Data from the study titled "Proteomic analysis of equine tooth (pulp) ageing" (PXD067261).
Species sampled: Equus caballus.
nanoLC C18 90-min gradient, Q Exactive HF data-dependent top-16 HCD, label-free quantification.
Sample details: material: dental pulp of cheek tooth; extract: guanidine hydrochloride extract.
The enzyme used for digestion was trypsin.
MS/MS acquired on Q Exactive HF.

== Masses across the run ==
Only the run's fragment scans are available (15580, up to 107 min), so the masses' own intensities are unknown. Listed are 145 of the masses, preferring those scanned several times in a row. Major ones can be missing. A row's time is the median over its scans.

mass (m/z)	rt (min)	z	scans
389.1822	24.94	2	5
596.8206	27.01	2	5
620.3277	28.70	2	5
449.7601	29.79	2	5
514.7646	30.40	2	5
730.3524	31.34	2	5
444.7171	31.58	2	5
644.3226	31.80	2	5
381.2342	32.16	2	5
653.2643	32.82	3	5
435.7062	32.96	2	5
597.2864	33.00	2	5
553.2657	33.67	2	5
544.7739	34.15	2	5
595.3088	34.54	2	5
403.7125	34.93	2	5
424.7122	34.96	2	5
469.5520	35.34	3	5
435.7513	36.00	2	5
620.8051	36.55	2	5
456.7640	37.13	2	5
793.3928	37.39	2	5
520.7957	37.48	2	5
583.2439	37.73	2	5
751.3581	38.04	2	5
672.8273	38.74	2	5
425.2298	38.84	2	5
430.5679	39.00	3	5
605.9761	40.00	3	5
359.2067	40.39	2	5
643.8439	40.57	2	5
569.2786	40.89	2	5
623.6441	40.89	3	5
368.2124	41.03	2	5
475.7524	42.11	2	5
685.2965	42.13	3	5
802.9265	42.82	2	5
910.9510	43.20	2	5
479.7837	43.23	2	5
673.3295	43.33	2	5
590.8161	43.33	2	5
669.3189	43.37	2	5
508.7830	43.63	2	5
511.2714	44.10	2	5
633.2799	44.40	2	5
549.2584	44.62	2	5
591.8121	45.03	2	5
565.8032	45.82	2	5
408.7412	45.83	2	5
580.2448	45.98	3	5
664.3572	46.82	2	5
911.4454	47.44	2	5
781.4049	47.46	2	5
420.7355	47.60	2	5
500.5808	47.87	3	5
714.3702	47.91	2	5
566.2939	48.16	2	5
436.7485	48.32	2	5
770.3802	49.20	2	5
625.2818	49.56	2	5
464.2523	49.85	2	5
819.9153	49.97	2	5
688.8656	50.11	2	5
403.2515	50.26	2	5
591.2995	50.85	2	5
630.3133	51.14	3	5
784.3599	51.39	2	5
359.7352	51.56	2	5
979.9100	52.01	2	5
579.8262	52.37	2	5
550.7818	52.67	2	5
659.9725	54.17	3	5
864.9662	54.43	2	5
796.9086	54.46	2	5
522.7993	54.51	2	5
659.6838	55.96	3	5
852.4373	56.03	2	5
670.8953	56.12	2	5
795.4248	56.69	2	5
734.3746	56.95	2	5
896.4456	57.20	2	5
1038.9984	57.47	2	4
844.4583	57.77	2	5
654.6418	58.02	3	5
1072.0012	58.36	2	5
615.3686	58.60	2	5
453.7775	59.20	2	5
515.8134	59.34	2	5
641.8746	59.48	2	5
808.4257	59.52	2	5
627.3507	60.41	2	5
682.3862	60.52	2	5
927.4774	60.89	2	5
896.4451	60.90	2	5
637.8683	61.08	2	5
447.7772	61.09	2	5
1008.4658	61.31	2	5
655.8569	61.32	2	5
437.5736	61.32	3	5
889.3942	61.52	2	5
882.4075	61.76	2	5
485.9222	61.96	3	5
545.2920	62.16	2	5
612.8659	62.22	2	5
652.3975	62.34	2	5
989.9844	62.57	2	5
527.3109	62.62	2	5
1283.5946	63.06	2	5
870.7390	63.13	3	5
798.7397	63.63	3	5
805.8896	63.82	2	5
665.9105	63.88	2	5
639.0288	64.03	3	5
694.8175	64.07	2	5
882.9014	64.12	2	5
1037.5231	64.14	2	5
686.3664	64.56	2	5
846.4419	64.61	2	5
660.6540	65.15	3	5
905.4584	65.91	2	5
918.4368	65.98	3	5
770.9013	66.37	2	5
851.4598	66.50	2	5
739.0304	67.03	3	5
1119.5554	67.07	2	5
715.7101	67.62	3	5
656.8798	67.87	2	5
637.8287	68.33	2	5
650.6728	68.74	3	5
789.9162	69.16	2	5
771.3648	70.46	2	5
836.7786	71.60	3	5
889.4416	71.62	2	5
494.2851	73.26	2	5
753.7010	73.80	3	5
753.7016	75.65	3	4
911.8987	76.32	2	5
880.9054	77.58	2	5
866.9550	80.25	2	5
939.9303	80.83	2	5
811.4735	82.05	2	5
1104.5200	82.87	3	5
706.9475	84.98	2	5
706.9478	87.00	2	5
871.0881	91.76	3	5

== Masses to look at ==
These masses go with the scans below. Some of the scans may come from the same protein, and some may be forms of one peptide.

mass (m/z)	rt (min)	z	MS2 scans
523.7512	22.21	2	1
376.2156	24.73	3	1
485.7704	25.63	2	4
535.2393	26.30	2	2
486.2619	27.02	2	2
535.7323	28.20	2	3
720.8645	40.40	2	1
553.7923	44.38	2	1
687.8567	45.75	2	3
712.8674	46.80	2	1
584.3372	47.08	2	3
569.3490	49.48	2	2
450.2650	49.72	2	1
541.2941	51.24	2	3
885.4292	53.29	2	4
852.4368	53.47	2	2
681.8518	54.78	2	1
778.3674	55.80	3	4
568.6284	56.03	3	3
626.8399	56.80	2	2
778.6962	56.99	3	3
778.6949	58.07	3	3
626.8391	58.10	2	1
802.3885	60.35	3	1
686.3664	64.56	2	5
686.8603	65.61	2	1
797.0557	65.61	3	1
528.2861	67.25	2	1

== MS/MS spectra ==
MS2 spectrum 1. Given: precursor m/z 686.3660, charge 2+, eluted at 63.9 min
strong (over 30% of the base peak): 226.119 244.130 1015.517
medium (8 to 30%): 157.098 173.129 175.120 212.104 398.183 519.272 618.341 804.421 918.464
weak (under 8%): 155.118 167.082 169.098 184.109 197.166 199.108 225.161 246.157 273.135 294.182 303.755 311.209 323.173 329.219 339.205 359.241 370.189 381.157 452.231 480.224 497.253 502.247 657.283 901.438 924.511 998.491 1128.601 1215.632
Possible identities:
* GVSLPNWVC(+57.02)LAR (99%)
Source protein: lysozyme (LYZ, F7CU94)
Annotated peaks: 157.098 (b2), 175.120 (y1), 184.109 (internal PN-CO), 212.104 (internal PN), 226.119 (b3-H2O), 244.130 (b3), 246.157 (y2), 339.205 (b4-H2O), 359.241 (y3), 398.183 (internal PNW), 497.253 (internal PNWV), 502.247 (y4-NH3), 519.272 (y4), 618.341 (y5), 657.283 (internal PNWVC(+57.02)), 804.421 (y6), 901.438 (y7-NH3), 918.464 (y7), 998.491 (y8-NH3), 1015.517 (y8), 1128.601 (y9), 1215.632 (y10)

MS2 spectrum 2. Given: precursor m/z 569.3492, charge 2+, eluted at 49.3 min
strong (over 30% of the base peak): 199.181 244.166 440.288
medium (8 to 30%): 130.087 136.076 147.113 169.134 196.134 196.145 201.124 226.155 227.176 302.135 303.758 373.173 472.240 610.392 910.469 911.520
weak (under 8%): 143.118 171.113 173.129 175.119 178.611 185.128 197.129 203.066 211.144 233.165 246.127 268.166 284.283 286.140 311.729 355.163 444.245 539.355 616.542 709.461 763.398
Possible identities:
* LLSDVAVPVPK (99%)
Source protein: Quinone oxidoreductase (CRYZ, F6WB51)
Annotated peaks: 130.087 (y1-NH3), 143.118 (internal VA-CO), 147.113 (y1), 169.134 (internal VP-CO), 171.113 (internal VA), 173.129 (internal LS-CO), 197.129 (internal VP), 199.181 (a2), 201.124 (internal LS), 203.066 (internal SD), 226.155 (y2-H2O), 227.176 (b2), 244.166 (y2), 268.166 (internal AVP), 286.140 (internal DVA), 302.135 (internal SDV), 373.173 (internal SDVA), 440.288 (y4), 539.355 (y5), 610.392 (y6), 709.461 (y7), 911.520 (y9)

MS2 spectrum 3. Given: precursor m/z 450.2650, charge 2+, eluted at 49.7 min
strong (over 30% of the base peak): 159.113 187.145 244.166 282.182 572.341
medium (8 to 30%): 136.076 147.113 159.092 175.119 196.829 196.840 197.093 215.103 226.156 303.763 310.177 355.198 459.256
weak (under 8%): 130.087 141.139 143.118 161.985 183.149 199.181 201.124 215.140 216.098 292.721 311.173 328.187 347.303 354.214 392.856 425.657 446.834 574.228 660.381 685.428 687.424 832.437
Possible identities:
* (+42.01)-ATLLSQPK (99%)
Source protein: Protein unc-13 homolog D (UNC13D, F7AZ96)
Annotated peaks: 130.087 (y1-NH3), 147.113 (y1), 187.145 (internal TL-CO), 197.093 (b2-H2O), 201.124 (internal LS), 215.103 (b2), 215.140 (internal TL), 216.098 (internal SQ), 226.156 (y2-H2O), 244.166 (y2), 310.177 (b3-H2O), 328.187 (b3), 354.214 (y3-H2O), 355.198 (y3-NH3), 459.256 (y4), 572.341 (y5), 685.428 (y6)

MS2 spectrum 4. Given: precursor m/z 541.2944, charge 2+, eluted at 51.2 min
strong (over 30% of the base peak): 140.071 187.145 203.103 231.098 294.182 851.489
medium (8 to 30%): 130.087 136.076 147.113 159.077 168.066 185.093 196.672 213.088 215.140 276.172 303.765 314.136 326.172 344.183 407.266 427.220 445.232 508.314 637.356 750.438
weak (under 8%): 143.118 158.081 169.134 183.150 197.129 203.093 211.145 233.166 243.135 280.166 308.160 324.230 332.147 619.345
Possible identities:
* TETIETLFK (99%)
Source protein: Receptor-type tyrosine-protein phosphatase C (PTPRC, A0A3Q2HB55)
Annotated peaks: 130.087 (y1-NH3), 147.113 (y1), 187.145 (internal TI-CO), 197.129 (internal TI-H2O), 203.103 (a2), 213.088 (b2-H2O), 215.140 (internal TI), 231.098 (b2), 243.135 (internal IE), 276.172 (y2-H2O), 294.182 (y2), 314.136 (b3-H2O), 326.172 (internal ETI-H2O), 332.147 (b3), 344.183 (internal ETI), 407.266 (y3), 427.220 (b4-H2O), 445.232 (b4), 508.314 (y4), 619.345 (y5-H2O), 637.356 (y5), 750.438 (y6), 851.489 (y7)

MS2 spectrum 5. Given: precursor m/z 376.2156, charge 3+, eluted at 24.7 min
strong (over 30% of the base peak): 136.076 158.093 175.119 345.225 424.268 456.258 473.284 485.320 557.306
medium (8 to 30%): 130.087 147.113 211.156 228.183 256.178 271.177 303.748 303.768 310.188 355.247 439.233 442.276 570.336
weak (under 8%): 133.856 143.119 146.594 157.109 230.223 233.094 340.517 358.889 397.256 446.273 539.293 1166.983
Possible identities:
* RVVSDPQGIR (99%)
Source protein: lysozyme (LYZ, F7CU94)
Annotated peaks: 157.109 (y1-H2O), 158.093 (y1-NH3), 175.119 (y1), 228.183 (a2), 256.178 (b2), 271.177 (y2-NH3), 345.225 (y3), 355.247 (b3), 424.268 (b4-H2O), 442.276 (b4), 456.258 (y4-NH3), 473.284 (y4), 539.293 (b5-H2O), 557.306 (b5), 570.336 (y5)

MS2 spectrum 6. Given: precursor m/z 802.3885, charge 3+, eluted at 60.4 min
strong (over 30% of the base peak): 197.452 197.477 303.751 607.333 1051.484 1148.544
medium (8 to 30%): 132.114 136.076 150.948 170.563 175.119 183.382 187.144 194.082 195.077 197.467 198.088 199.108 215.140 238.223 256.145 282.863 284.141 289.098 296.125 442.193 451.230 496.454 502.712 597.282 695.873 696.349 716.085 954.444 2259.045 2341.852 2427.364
Possible identities:
* VAPWIM(+15.99)TPNTQPPEEVYVC(+57.02)R via the M+2 peak (35%)
* VAPWIM(+15.99)TPN(+0.98)TQPPEEVYVC(+57.02)R via the M+1 peak (20%)
* VAP(+15.99)WIMTPNTQPPEEVYVC(+57.02)R via the M+2 peak (15%)
* VAPWIMTP(+15.99)NTQPPEEVYVC(+57.02)R via the M+2 peak (15%)
Source protein: Peptidyl arginine deiminase 4 (PADI4, A0A5F5PY95), if the peptide is right
Annotated peaks (best match): 136.076 (Imm-Y), 175.119 (y1), 597.282 (y4), 696.349 (y5), 954.444 (y7), 1051.484 (y8), 1148.544 (y9)

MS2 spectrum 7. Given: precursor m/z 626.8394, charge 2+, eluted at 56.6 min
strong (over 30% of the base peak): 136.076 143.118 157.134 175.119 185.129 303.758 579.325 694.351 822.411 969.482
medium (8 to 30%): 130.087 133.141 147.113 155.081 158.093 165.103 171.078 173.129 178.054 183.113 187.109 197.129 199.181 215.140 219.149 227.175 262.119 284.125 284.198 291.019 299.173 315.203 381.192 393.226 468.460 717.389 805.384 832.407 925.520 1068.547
Possible identities:
* ALVFQDSVAFR (99%)
Source protein: Peptidyl arginine deiminase 4 (PADI4, A0A5F5PY95)
Annotated peaks: 157.134 (a2), 158.093 (y1-NH3), 175.119 (y1), 185.129 (b2), 187.109 (internal SV), 284.198 (b3), 393.226 (y3), 579.325 (y5), 694.351 (y6), 805.384 (y7-NH3), 822.411 (y7), 969.482 (y8), 1068.547 (y9)

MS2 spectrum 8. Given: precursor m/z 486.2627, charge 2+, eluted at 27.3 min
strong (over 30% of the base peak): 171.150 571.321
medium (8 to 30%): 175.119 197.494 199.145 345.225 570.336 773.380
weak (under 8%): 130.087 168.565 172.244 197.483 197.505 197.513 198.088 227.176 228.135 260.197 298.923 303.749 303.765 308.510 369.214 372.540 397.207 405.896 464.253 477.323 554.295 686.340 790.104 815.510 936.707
Possible identities:
* VVSDPQ(+0.98)GIR (98%)
Source protein: lysozyme (LYZ, F7CU94)
Annotated peaks: 171.150 (a2), 175.119 (y1), 199.145 (b2), 345.225 (y3), 397.207 (internal PQ(+0.98)GI), 554.295 (y5-NH3), 571.321 (y5), 773.380 (y7)

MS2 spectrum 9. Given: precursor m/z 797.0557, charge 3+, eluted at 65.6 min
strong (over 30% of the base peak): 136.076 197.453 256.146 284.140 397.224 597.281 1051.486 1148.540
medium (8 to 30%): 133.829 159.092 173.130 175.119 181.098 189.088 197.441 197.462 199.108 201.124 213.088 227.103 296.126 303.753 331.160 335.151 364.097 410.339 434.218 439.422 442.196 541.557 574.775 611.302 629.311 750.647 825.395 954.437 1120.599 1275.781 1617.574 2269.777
Possible identities:
* VAPWIMTPN(+0.98)TQPPEEVYVC(+57.02)R via the M+1 peak (60%)
* VAPWIMTPNTQPPEEVYVC(+57.02)R via the M+2 peak (15%)
* VAPWIMTPNTQ(+0.98)PPEEVYVC(+57.02)R via the M+1 peak (15%)
Source protein: Peptidyl arginine deiminase 4 (PADI4, A0A5F5PY95)
Annotated peaks (best match): 136.076 (Imm-Y), 159.092 (Imm-W), 175.119 (y1), 335.151 (y2), 397.224 (internal PWI), 434.218 (y3), 442.196 (internal PN(+0.98)TQ), 574.775 (y9^2), 597.281 (y4), 629.311 (internal PWIMT), 825.395 (y6), 954.437 (y7), 1051.486 (y8), 1148.540 (y9)

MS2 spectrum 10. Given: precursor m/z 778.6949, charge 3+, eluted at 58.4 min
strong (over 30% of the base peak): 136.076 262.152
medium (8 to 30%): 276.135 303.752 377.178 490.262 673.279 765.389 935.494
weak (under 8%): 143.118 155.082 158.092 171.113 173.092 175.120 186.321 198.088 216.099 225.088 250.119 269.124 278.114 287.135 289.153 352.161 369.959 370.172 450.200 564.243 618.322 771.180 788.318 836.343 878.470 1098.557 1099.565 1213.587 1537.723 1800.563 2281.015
Possible identities:
* ATNYNPGSQSTDYGIFQIN(+0.98)SR (99%)
Source protein: lysozyme (LYZ, F7CU94)
Annotated peaks: 136.076 (Imm-Y), 143.118 (internal GI-CO), 155.082 (b2-H2O), 158.092 (y1-NH3), 171.113 (internal GI), 173.092 (b2), 175.120 (y1), 198.088 (internal TN-H2O), 216.099 (internal TN), 250.119 (internal NY-CO), 262.152 (y2), 269.124 (b3-H2O), 276.135 (internal FQ), 278.114 (internal NY), 287.135 (b3), 370.172 (internal PGSQ), 377.178 (y3), 450.200 (b4), 490.262 (y4), 564.243 (b5), 618.322 (y5), 765.389 (y6), 788.318 (b8-NH3), 878.470 (y7), 935.494 (y8), 1098.557 (y9), 1099.565 (y9 13C), 1213.587 (y10)

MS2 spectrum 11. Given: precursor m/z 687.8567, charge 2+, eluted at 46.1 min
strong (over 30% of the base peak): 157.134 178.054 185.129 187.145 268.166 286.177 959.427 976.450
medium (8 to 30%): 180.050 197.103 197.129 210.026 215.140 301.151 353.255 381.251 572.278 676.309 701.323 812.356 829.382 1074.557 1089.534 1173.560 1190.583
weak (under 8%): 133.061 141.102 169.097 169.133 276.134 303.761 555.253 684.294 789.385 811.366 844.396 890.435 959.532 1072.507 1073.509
Possible identities:
* AITIFQERDPAN (99%)
Source protein: Glyceraldehyde-3-phosphate dehydrogenase (GAPDH, A0A9L0SCR2)
Annotated peaks: 133.061 (y1), 141.102 (internal PA-CO), 157.134 (a2), 169.097 (internal PA), 185.129 (b2), 187.145 (internal IT-CO), 197.129 (internal IT-H2O), 215.140 (internal IT), 268.166 (b3-H2O), 276.134 (internal FQ), 286.177 (b3), 301.151 (y3), 381.251 (b4-H2O), 555.253 (y5-NH3), 572.278 (y5), 684.294 (y6-NH3), 701.323 (y6), 811.366 (y7-H2O), 812.356 (y7-NH3), 829.382 (y7), 959.427 (y8-NH3), 959.532 (b8), 976.450 (y8), 1072.507 (y9-NH3), 1074.557 (b9), 1089.534 (y9), 1173.560 (y10-NH3), 1190.583 (y10)

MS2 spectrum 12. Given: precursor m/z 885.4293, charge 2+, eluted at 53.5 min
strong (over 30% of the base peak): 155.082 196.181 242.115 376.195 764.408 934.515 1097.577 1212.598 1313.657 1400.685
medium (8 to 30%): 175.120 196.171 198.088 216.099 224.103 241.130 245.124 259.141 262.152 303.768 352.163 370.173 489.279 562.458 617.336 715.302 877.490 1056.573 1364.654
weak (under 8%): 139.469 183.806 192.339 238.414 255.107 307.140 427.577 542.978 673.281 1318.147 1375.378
Possible identities:
* PGSQSTDYGIFQINSR (99%)
Source protein: lysozyme (LYZ, F7CU94)
Annotated peaks: 155.082 (b2), 175.120 (y1), 198.088 (internal SQ-H2O), 216.099 (internal SQ), 224.103 (b3-H2O), 242.115 (b3), 245.124 (y2-NH3), 262.152 (y2), 352.163 (b4-H2O), 370.173 (b4), 376.195 (y3), 489.279 (y4), 617.336 (y5), 673.281 (b7), 764.408 (y6), 877.490 (y7), 934.515 (y8), 1097.577 (y9), 1212.598 (y10), 1313.657 (y11), 1400.685 (y12)

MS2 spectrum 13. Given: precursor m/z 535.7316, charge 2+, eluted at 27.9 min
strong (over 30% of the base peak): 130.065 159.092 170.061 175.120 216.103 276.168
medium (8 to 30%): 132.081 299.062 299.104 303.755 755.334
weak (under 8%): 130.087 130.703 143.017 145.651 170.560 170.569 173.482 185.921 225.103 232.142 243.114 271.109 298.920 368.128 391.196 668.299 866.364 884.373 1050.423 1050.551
Possible identities:
* WESNYN(+0.98)TR (99%)
Source protein: lysozyme (LYZ, F7CU94)
Annotated peaks: 159.092 (Imm-W), 175.120 (y1), 276.168 (y2), 391.196 (y3), 668.299 (y5), 755.334 (y6), 866.364 (y7-H2O), 884.373 (y7)

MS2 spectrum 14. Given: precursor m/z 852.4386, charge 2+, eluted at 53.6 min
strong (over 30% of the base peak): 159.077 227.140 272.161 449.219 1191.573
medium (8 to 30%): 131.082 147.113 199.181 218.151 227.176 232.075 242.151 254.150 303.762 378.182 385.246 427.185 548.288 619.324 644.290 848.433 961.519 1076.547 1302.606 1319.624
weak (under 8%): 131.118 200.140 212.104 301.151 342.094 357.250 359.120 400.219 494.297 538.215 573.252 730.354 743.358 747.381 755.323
Possible identities:
* SALLQDDITQAVAC(+57.02)AK (99%)
Source protein: lysozyme (LYZ, F7CU94)
Annotated peaks: 131.082 (a2), 147.113 (y1), 159.077 (b2), 199.181 (internal LL-CO), 200.140 (y2-H2O), 218.151 (y2), 227.176 (internal LL), 232.075 (internal AC(+57.02)), 242.151 (internal LQ), 254.150 (b3-H2O), 272.161 (b3), 301.151 (internal TQA), 357.250 (a4), 359.120 (internal QDD), 378.182 (y3), 385.246 (b4), 400.219 (internal TQAV), 449.219 (y4), 548.288 (y5), 619.324 (y6), 730.354 (y7-NH3), 743.358 (b7), 747.381 (y7), 848.433 (y8), 961.519 (y9), 1076.547 (y10), 1191.573 (y11), 1302.606 (y12-NH3), 1319.624 (y12)

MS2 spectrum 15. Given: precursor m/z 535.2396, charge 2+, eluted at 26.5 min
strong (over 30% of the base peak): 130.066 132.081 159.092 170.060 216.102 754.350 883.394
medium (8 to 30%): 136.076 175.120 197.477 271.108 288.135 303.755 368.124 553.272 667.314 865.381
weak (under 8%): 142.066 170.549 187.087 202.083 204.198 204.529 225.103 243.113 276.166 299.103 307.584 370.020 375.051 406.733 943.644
Relative to scan 13, this peptide measures about 0.98 Da lighter. Shared peaks include that scan's y1 and y2. Moved by the same mass: that scan's y5 to 667.314, y6 to 754.350, y7 to 883.394.
Possible identities:
* WESNYNTR (99%)
Source protein: lysozyme (LYZ, F7CU94)
Annotated peaks: 136.076 (Imm-Y), 159.092 (Imm-W), 175.120 (y1), 202.083 (internal SN), 276.166 (y2), 288.135 (a2), 553.272 (y4), 667.314 (y5), 754.350 (y6), 865.381 (y7-H2O), 883.394 (y7)

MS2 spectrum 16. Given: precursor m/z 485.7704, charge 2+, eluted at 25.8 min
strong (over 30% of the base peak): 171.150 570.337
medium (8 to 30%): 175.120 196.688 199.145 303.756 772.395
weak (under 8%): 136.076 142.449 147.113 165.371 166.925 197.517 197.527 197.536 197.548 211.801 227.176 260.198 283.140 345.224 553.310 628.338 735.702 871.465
Relative to scan 8, this peptide measures about 0.98 Da lighter. Recurring here: scan 8's b2, y1 and y3. Moved by the same mass: scan 8's y5 to 570.337, y7 to 772.395.
Possible identities:
* VVSDPQGIR (99%)
Source protein: lysozyme (LYZ, F7CU94)
Annotated peaks: 171.150 (a2), 175.120 (y1), 199.145 (b2), 283.140 (internal PQG), 345.224 (y3), 553.310 (y5-NH3), 570.337 (y5), 772.395 (y7), 871.465 (y8)

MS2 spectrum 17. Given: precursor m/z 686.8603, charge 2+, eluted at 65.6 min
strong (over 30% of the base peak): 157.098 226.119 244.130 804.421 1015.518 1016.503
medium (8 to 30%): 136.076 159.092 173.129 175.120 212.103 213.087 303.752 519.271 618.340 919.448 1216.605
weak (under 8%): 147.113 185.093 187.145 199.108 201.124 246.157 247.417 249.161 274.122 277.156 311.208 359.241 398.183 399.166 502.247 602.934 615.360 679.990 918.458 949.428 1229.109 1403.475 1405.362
Against scan 1, the neutral mass is about 0.99 Da heavier. Recurring here: that scan's b2, b3, y1, y2, y3, y4, y5 and y6. Moved by the same mass: scan 1's y7 to 919.448, y8 to 1016.503.
Possible identities:
* GVSLPN(+0.98)WVC(+57.02)LAR (98%)
Source protein: lysozyme (LYZ, F7CU94)
Annotated peaks: 157.098 (b2), 159.092 (Imm-W), 173.129 (internal SL-CO), 175.120 (y1), 185.093 (internal PN(+0.98)-CO), 201.124 (internal SL), 213.087 (internal PN(+0.98)), 226.119 (b3-H2O), 244.130 (b3), 246.157 (y2), 274.122 (internal C(+57.02)L), 359.241 (y3), 399.166 (internal PN(+0.98)W), 502.247 (y4-NH3), 519.271 (y4), 618.340 (y5), 804.421 (y6), 919.448 (y7), 1016.503 (y8)

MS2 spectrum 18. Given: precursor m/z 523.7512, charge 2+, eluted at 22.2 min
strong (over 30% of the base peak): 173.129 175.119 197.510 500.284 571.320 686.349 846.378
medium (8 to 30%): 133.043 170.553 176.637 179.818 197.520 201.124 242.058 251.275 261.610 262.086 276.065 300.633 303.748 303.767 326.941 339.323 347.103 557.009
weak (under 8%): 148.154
Possible identities:
* VTC(+57.02)DAPVER (99%)
Source protein: Receptor-type tyrosine-protein phosphatase C (PTPRC, A0A3Q2HB55)
Annotated peaks: 133.043 (Imm-C(cam)), 173.129 (a2), 175.119 (y1), 201.124 (b2), 262.086 (internal TC(+57.02)), 276.065 (internal C(+57.02)D), 347.103 (internal C(+57.02)DA), 500.284 (y4), 571.320 (y5), 686.349 (y6), 846.378 (y7)

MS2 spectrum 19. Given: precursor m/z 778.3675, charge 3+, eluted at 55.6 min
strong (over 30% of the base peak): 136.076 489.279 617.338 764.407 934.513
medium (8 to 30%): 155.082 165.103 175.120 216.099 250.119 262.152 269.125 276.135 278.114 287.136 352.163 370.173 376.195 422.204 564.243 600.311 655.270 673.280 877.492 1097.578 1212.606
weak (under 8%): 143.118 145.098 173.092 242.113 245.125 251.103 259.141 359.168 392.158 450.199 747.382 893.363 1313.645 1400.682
Relative to scan 10, the neutral mass is about 0.98 Da lighter. Shared peaks include scan 10's b2, b3, b4, b5, y1 and y2. Moved by the same mass: that scan's y3 to 376.195, y4 to 489.279, y5 to 617.338, y6 to 764.407, y7 to 877.492.
Possible identities:
* ATNYNPGSQSTDYGIFQINSR (99%)
Source protein: lysozyme (LYZ, F7CU94)
Annotated peaks: 136.076 (Imm-Y), 145.098 (a2), 155.082 (b2-H2O), 173.092 (b2), 175.120 (y1), 216.099 (internal TN), 242.113 (internal PGS), 245.125 (y2-NH3), 250.119 (internal NY-CO), 259.141 (a3), 262.152 (y2), 269.125 (b3-H2O), 276.135 (internal FQ), 278.114 (internal NY), 287.136 (b3), 359.168 (y3-NH3), 370.173 (internal PGSQ), 376.195 (y3), 392.158 (internal NYN), 422.204 (a4), 450.199 (b4), 489.279 (y4), 564.243 (b5), 600.311 (y5-NH3), 617.338 (y5), 747.382 (y6-NH3), 764.407 (y6), 877.492 (y7), 934.513 (y8), 1097.578 (y9), 1212.606 (y10), 1313.645 (y11), 1400.682 (y12)

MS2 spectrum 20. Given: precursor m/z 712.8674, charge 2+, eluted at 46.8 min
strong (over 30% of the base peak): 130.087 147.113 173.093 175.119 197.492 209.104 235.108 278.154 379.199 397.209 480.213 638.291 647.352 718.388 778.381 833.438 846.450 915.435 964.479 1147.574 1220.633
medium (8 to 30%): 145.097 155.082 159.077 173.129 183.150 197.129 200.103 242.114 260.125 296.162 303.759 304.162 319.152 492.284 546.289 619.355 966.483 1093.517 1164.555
Possible identities:
* (-17.03)-QIATLHAQVSDMK (99%)
Source protein: Myosin-9 (MYH9, F6X485)
Annotated peaks: 130.087 (y1-NH3), 145.097 (internal AT-CO), 147.113 (y1), 155.082 (internal AT-H2O), 173.093 (internal AT), 197.129 (a2), 200.103 (internal AQ), 209.104 (internal HA), 278.154 (y2), 296.162 (b3), 379.199 (b4-H2O), 397.209 (b4), 480.213 (y4), 492.284 (b5-H2O), 619.355 (a6), 647.352 (b6), 718.388 (b7), 778.381 (y7), 846.450 (b8), 915.435 (y8), 1147.574 (b11)
Apparently also in the isolation window: TGTAEMSSILEER (2+, m/z 712.34): 159.077 (b2), 175.119 (y1), 260.125 (b3), 304.162 (y2), 546.289 (y4), 833.438 (y7), 964.479 (y8), 1093.517 (y9), 1164.555 (y10)

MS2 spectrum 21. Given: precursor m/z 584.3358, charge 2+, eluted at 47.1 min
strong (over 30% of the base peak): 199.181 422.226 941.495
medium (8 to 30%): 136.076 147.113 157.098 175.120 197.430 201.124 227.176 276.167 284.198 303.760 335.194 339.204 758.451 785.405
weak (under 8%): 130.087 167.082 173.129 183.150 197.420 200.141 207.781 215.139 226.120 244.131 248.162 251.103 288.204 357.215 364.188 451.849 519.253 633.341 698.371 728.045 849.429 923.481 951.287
Possible identities:
* IIGVSLYSSTK (99%)
Source protein: Quinone oxidoreductase (CRYZ, F6WB51)
Annotated peaks: 130.087 (y1-NH3), 136.076 (Imm-Y), 147.113 (y1), 157.098 (internal GV), 173.129 (internal SL-CO), 199.181 (a2), 201.124 (internal SL), 226.120 (internal GVS-H2O), 227.176 (b2), 244.131 (internal GVS), 248.162 (y2), 251.103 (internal YS), 284.198 (b3), 335.194 (y3), 357.215 (internal IGVS), 364.188 (internal SLY), 422.226 (y4), 698.371 (y6), 785.405 (y7), 923.481 (y9-H2O), 941.495 (y9)

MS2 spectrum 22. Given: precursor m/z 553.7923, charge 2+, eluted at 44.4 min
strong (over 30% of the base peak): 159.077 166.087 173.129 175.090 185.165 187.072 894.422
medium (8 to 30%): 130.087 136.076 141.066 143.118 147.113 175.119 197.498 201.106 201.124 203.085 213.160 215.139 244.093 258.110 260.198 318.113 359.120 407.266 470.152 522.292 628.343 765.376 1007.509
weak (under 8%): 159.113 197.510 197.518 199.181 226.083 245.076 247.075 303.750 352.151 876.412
Possible identities:
* VLENEDFLK (99%)
Source protein: Peptidyl arginine deiminase 4 (PADI4, A0A5F5PY95)
Annotated peaks: 130.087 (y1-NH3), 147.113 (y1), 185.165 (a2), 213.160 (b2), 260.198 (y2), 359.120 (internal NED), 407.266 (y3), 522.292 (y4), 765.376 (y6), 876.412 (y7-H2O), 894.422 (y7), 1007.509 (y8)

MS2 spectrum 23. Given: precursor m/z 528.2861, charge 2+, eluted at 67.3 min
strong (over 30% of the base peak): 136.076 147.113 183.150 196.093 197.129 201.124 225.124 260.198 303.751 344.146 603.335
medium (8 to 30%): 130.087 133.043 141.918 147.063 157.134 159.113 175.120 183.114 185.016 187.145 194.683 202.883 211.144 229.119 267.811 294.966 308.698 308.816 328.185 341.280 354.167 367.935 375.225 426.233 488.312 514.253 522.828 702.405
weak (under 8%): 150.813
Possible identities:
* (-17.03)-QLEVDIDIK (99%)
Source protein: Fibrinogen alpha chain (FGA, A0A3Q2HTG2)
Annotated peaks: 130.087 (y1-NH3), 147.113 (y1), 197.129 (a2), 201.124 (internal EV-CO), 225.124 (b2), 229.119 (internal EV), 260.198 (y2), 328.185 (internal VDI), 344.146 (internal EVD), 354.167 (b3), 375.225 (y3), 488.312 (y4), 603.335 (y5), 702.405 (y6)

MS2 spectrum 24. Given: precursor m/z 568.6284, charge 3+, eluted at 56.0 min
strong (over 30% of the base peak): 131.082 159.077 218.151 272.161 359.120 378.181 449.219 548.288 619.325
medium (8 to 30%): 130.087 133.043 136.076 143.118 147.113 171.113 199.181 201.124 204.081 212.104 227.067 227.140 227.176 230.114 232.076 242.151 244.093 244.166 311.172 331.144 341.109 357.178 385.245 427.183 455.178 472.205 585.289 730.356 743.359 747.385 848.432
The same neutral mass as scan 14, in a different charge state, but 2 min later. The peaks in common include scan 14's y1, y2, y3, y4, y5, y6, y7 and y8.
Possible identities:
* SALLQDDITQAVAC(+57.02)AK (99%)
Source protein: lysozyme (LYZ, F7CU94)
Annotated peaks: 130.087 (y1-NH3), 131.082 (a2), 133.043 (Imm-C(cam)), 143.118 (internal AV-CO), 147.113 (y1), 159.077 (b2), 171.113 (internal AV), 199.181 (internal LL-CO), 201.124 (y2-NH3), 204.081 (internal AC(+57.02)-CO), 212.104 (internal TQ-H2O), 218.151 (y2), 227.176 (internal LL), 230.114 (internal TQ), 232.076 (internal AC(+57.02)), 242.151 (internal LQ), 244.093 (internal QD), 244.166 (a3), 272.161 (b3), 331.144 (internal VAC(+57.02)), 357.178 (internal LQD), 359.120 (internal QDD), 378.181 (y3), 385.245 (b4), 449.219 (y4), 472.205 (internal LQDD), 548.288 (y5), 619.325 (y6), 730.356 (y7-NH3), 743.359 (b7), 747.385 (y7), 848.432 (y8)

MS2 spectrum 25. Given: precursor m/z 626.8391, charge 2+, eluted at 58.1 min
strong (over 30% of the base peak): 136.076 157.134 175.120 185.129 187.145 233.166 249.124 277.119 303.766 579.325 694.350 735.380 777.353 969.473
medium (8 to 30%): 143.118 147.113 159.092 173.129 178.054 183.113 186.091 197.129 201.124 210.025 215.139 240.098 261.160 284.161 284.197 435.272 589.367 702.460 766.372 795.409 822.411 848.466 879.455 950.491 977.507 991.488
The same precursor as scan 7. The peaks in common include that scan's b2, b3, y1, y5, y6, y7 and y8.
Possible identities:
* ALVFQDSVAFR (99%)
Source protein: Peptidyl arginine deiminase 4 (PADI4, A0A5F5PY95)
Annotated peaks: 157.134 (a2), 175.120 (y1), 185.129 (b2), 284.197 (b3), 579.325 (y5), 694.350 (y6), 822.411 (y7), 969.473 (y8)
Apparently also in the isolation window: FEELNADLFR (2+, m/z 627.31): 277.119 (b2), 435.272 (y3), 735.380 (y6), 848.466 (y7), 977.507 (y8)

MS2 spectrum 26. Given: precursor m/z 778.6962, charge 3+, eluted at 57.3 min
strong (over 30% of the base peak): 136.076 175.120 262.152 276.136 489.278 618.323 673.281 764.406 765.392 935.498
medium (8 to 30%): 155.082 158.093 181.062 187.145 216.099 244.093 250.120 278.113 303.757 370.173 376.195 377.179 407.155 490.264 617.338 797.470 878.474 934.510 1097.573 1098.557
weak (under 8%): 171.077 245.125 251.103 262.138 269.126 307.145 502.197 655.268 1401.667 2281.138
Same precursor as scan 10. Shared peaks include that scan's y2, y3, y4, y5, y6, y7, y8 and y9.
Possible identities:
* ATNYNPGSQSTDYGIFQIN(+0.98)SR (95%)
* ATNYNPGSQSTDYGIFQ(+0.98)INSR (5%)
Source protein: lysozyme (LYZ, F7CU94)
Annotated peaks (best match): 136.076 (Imm-Y), 155.082 (b2-H2O), 158.093 (y1-NH3), 175.120 (y1), 216.099 (internal TN), 245.125 (y2-NH3), 250.120 (internal NY-CO), 262.152 (y2), 269.126 (b3-H2O), 276.136 (internal FQ), 278.113 (internal NY), 370.173 (internal PGSQ), 377.179 (y3), 490.264 (y4), 618.323 (y5), 765.392 (y6), 878.474 (y7), 935.498 (y8), 1098.557 (y9), 1401.667 (y12)

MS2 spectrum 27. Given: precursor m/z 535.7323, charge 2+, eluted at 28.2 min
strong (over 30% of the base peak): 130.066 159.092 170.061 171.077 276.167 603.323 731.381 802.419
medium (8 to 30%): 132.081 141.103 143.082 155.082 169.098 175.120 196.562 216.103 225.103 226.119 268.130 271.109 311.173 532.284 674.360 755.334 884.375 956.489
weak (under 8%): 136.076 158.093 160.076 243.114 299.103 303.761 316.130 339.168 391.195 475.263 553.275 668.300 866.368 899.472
The same precursor as scan 13 and at about the same time. The peaks in common include scan 13's y1, y2, y3, y5, y6 and y7.
Possible identities:
* WESNYN(+0.98)TR (75%)
* WESN(+0.98)YNTR (20%)
Source protein: lysozyme (LYZ, F7CU94)
Annotated peaks (best match): 136.076 (Imm-Y), 158.093 (y1-NH3), 159.092 (Imm-W), 175.120 (y1), 276.167 (y2), 316.130 (b2), 391.195 (y3), 668.300 (y5), 755.334 (y6), 866.368 (y7-H2O), 884.375 (y7)

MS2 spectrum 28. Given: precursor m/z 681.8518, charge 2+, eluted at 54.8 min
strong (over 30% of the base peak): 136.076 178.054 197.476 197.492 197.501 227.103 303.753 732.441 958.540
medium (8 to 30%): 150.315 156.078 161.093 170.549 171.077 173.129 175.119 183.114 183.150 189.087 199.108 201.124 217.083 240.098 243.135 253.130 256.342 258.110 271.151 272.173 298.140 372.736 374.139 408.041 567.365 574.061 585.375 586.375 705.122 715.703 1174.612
Possible identities:
* TSSEPEFSLLPR (99%)
Source protein: PML-RARA-regulated adapter molecule 1 (PRAM1, A0A5F5Q310)
Annotated peaks: 161.093 (a2), 171.077 (b2-H2O), 175.119 (y1), 189.087 (b2), 258.110 (b3-H2O), 272.173 (y2), 567.365 (y5-H2O), 585.375 (y5), 732.441 (y6), 958.540 (y8), 1174.612 (y10)

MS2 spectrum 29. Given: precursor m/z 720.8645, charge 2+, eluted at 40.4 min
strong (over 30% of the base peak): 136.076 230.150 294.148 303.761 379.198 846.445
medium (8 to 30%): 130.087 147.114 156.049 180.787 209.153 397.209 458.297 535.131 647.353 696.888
Against scan 20, the neutral mass is about 15.99 Da heavier. The peaks in common include that scan's b4, b6, b8 and y1. Shifted by that mass: scan 20's y2 to 294.148.
Possible identities:
* (-17.03)-QIATLHAQVSDM(+15.99)K (90%)
Source protein: Myosin-9 (MYH9, F6X485)
Annotated peaks: 130.087 (y1-NH3), 147.114 (y1), 230.150 (y2-CH4SO), 294.148 (y2), 379.198 (b4-H2O), 397.209 (b4), 647.353 (b6), 846.445 (b8)

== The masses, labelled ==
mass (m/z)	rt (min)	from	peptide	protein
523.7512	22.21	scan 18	VTC(+57.02)DAPVER	PTPRC
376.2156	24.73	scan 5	RVVSDPQGIR	LYZ
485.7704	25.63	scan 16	VVSDPQGIR	LYZ
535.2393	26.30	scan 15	WESNYNTR	LYZ
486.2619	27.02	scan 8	VVSDPQ(+0.98)GIR	LYZ
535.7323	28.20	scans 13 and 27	WESNYN(+0.98)TR	LYZ
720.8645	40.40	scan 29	(-17.03)-QIATLHAQVSDM(+15.99)K	MYH9
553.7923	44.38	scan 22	VLENEDFLK	PADI4
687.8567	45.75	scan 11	AITIFQERDPAN	GAPDH
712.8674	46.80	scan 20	(-17.03)-QIATLHAQVSDMK	MYH9
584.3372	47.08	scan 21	IIGVSLYSSTK	CRYZ
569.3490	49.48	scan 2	LLSDVAVPVPK	CRYZ
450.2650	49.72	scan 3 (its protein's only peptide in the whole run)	(+42.01)-ATLLSQPK	UNC13D (rests on one peptide)
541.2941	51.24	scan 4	TETIETLFK	PTPRC
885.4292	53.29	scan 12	PGSQSTDYGIFQINSR	LYZ
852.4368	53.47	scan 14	SALLQDDITQAVAC(+57.02)AK	LYZ
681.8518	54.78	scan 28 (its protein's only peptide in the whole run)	TSSEPEFSLLPR	PRAM1 (rests on one peptide)
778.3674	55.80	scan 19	ATNYNPGSQSTDYGIFQINSR	LYZ
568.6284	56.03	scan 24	SALLQDDITQAVAC(+57.02)AK	LYZ
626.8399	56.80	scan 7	ALVFQDSVAFR	PADI4
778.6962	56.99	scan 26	ATNYNPGSQSTDYGIFQIN(+0.98)SR (site uncertain)	LYZ
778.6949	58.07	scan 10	ATNYNPGSQSTDYGIFQIN(+0.98)SR	LYZ
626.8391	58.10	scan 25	ALVFQDSVAFR	PADI4
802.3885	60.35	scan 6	VAPWIM(+15.99)TPNTQPPEEVYVC(+57.02)R via the M+2 peak (only a guess)	PADI4, if the peptide is right
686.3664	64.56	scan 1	GVSLPNWVC(+57.02)LAR	LYZ
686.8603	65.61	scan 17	GVSLPN(+0.98)WVC(+57.02)LAR	LYZ
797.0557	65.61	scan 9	VAPWIMTPN(+0.98)TQPPEEVYVC(+57.02)R via the M+1 peak (uncertain)	PADI4
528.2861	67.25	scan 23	(-17.03)-QLEVDIDIK	FGA

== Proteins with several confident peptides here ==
- Scans 1, 5, 8, 10, 12, 13, 14, 15, 16, 17, 19, 24, 26 and 27: 7 peptides of lysozyme (LYZ, F7CU94). These scans cover residues 40-80 and 100-125 of its 148 residues.
- Scans 2 and 21: 2 peptides of Quinone oxidoreductase (CRYZ, F6WB51). These scans cover residues 24-34 and 266-276 of its 329 residues.
- Scans 4 and 18: 2 peptides of Receptor-type tyrosine-protein phosphatase C (PTPRC, A0A3Q2HB55). These scans cover residues 419-427 and 540-548 of its 1341 residues.
- Scans 7, 9, 22 and 25: 3 peptides of Peptidyl arginine deiminase 4 (PADI4, A0A5F5PY95). These scans cover residues 282-321 of its 768 residues. Scan 6 may belong here too.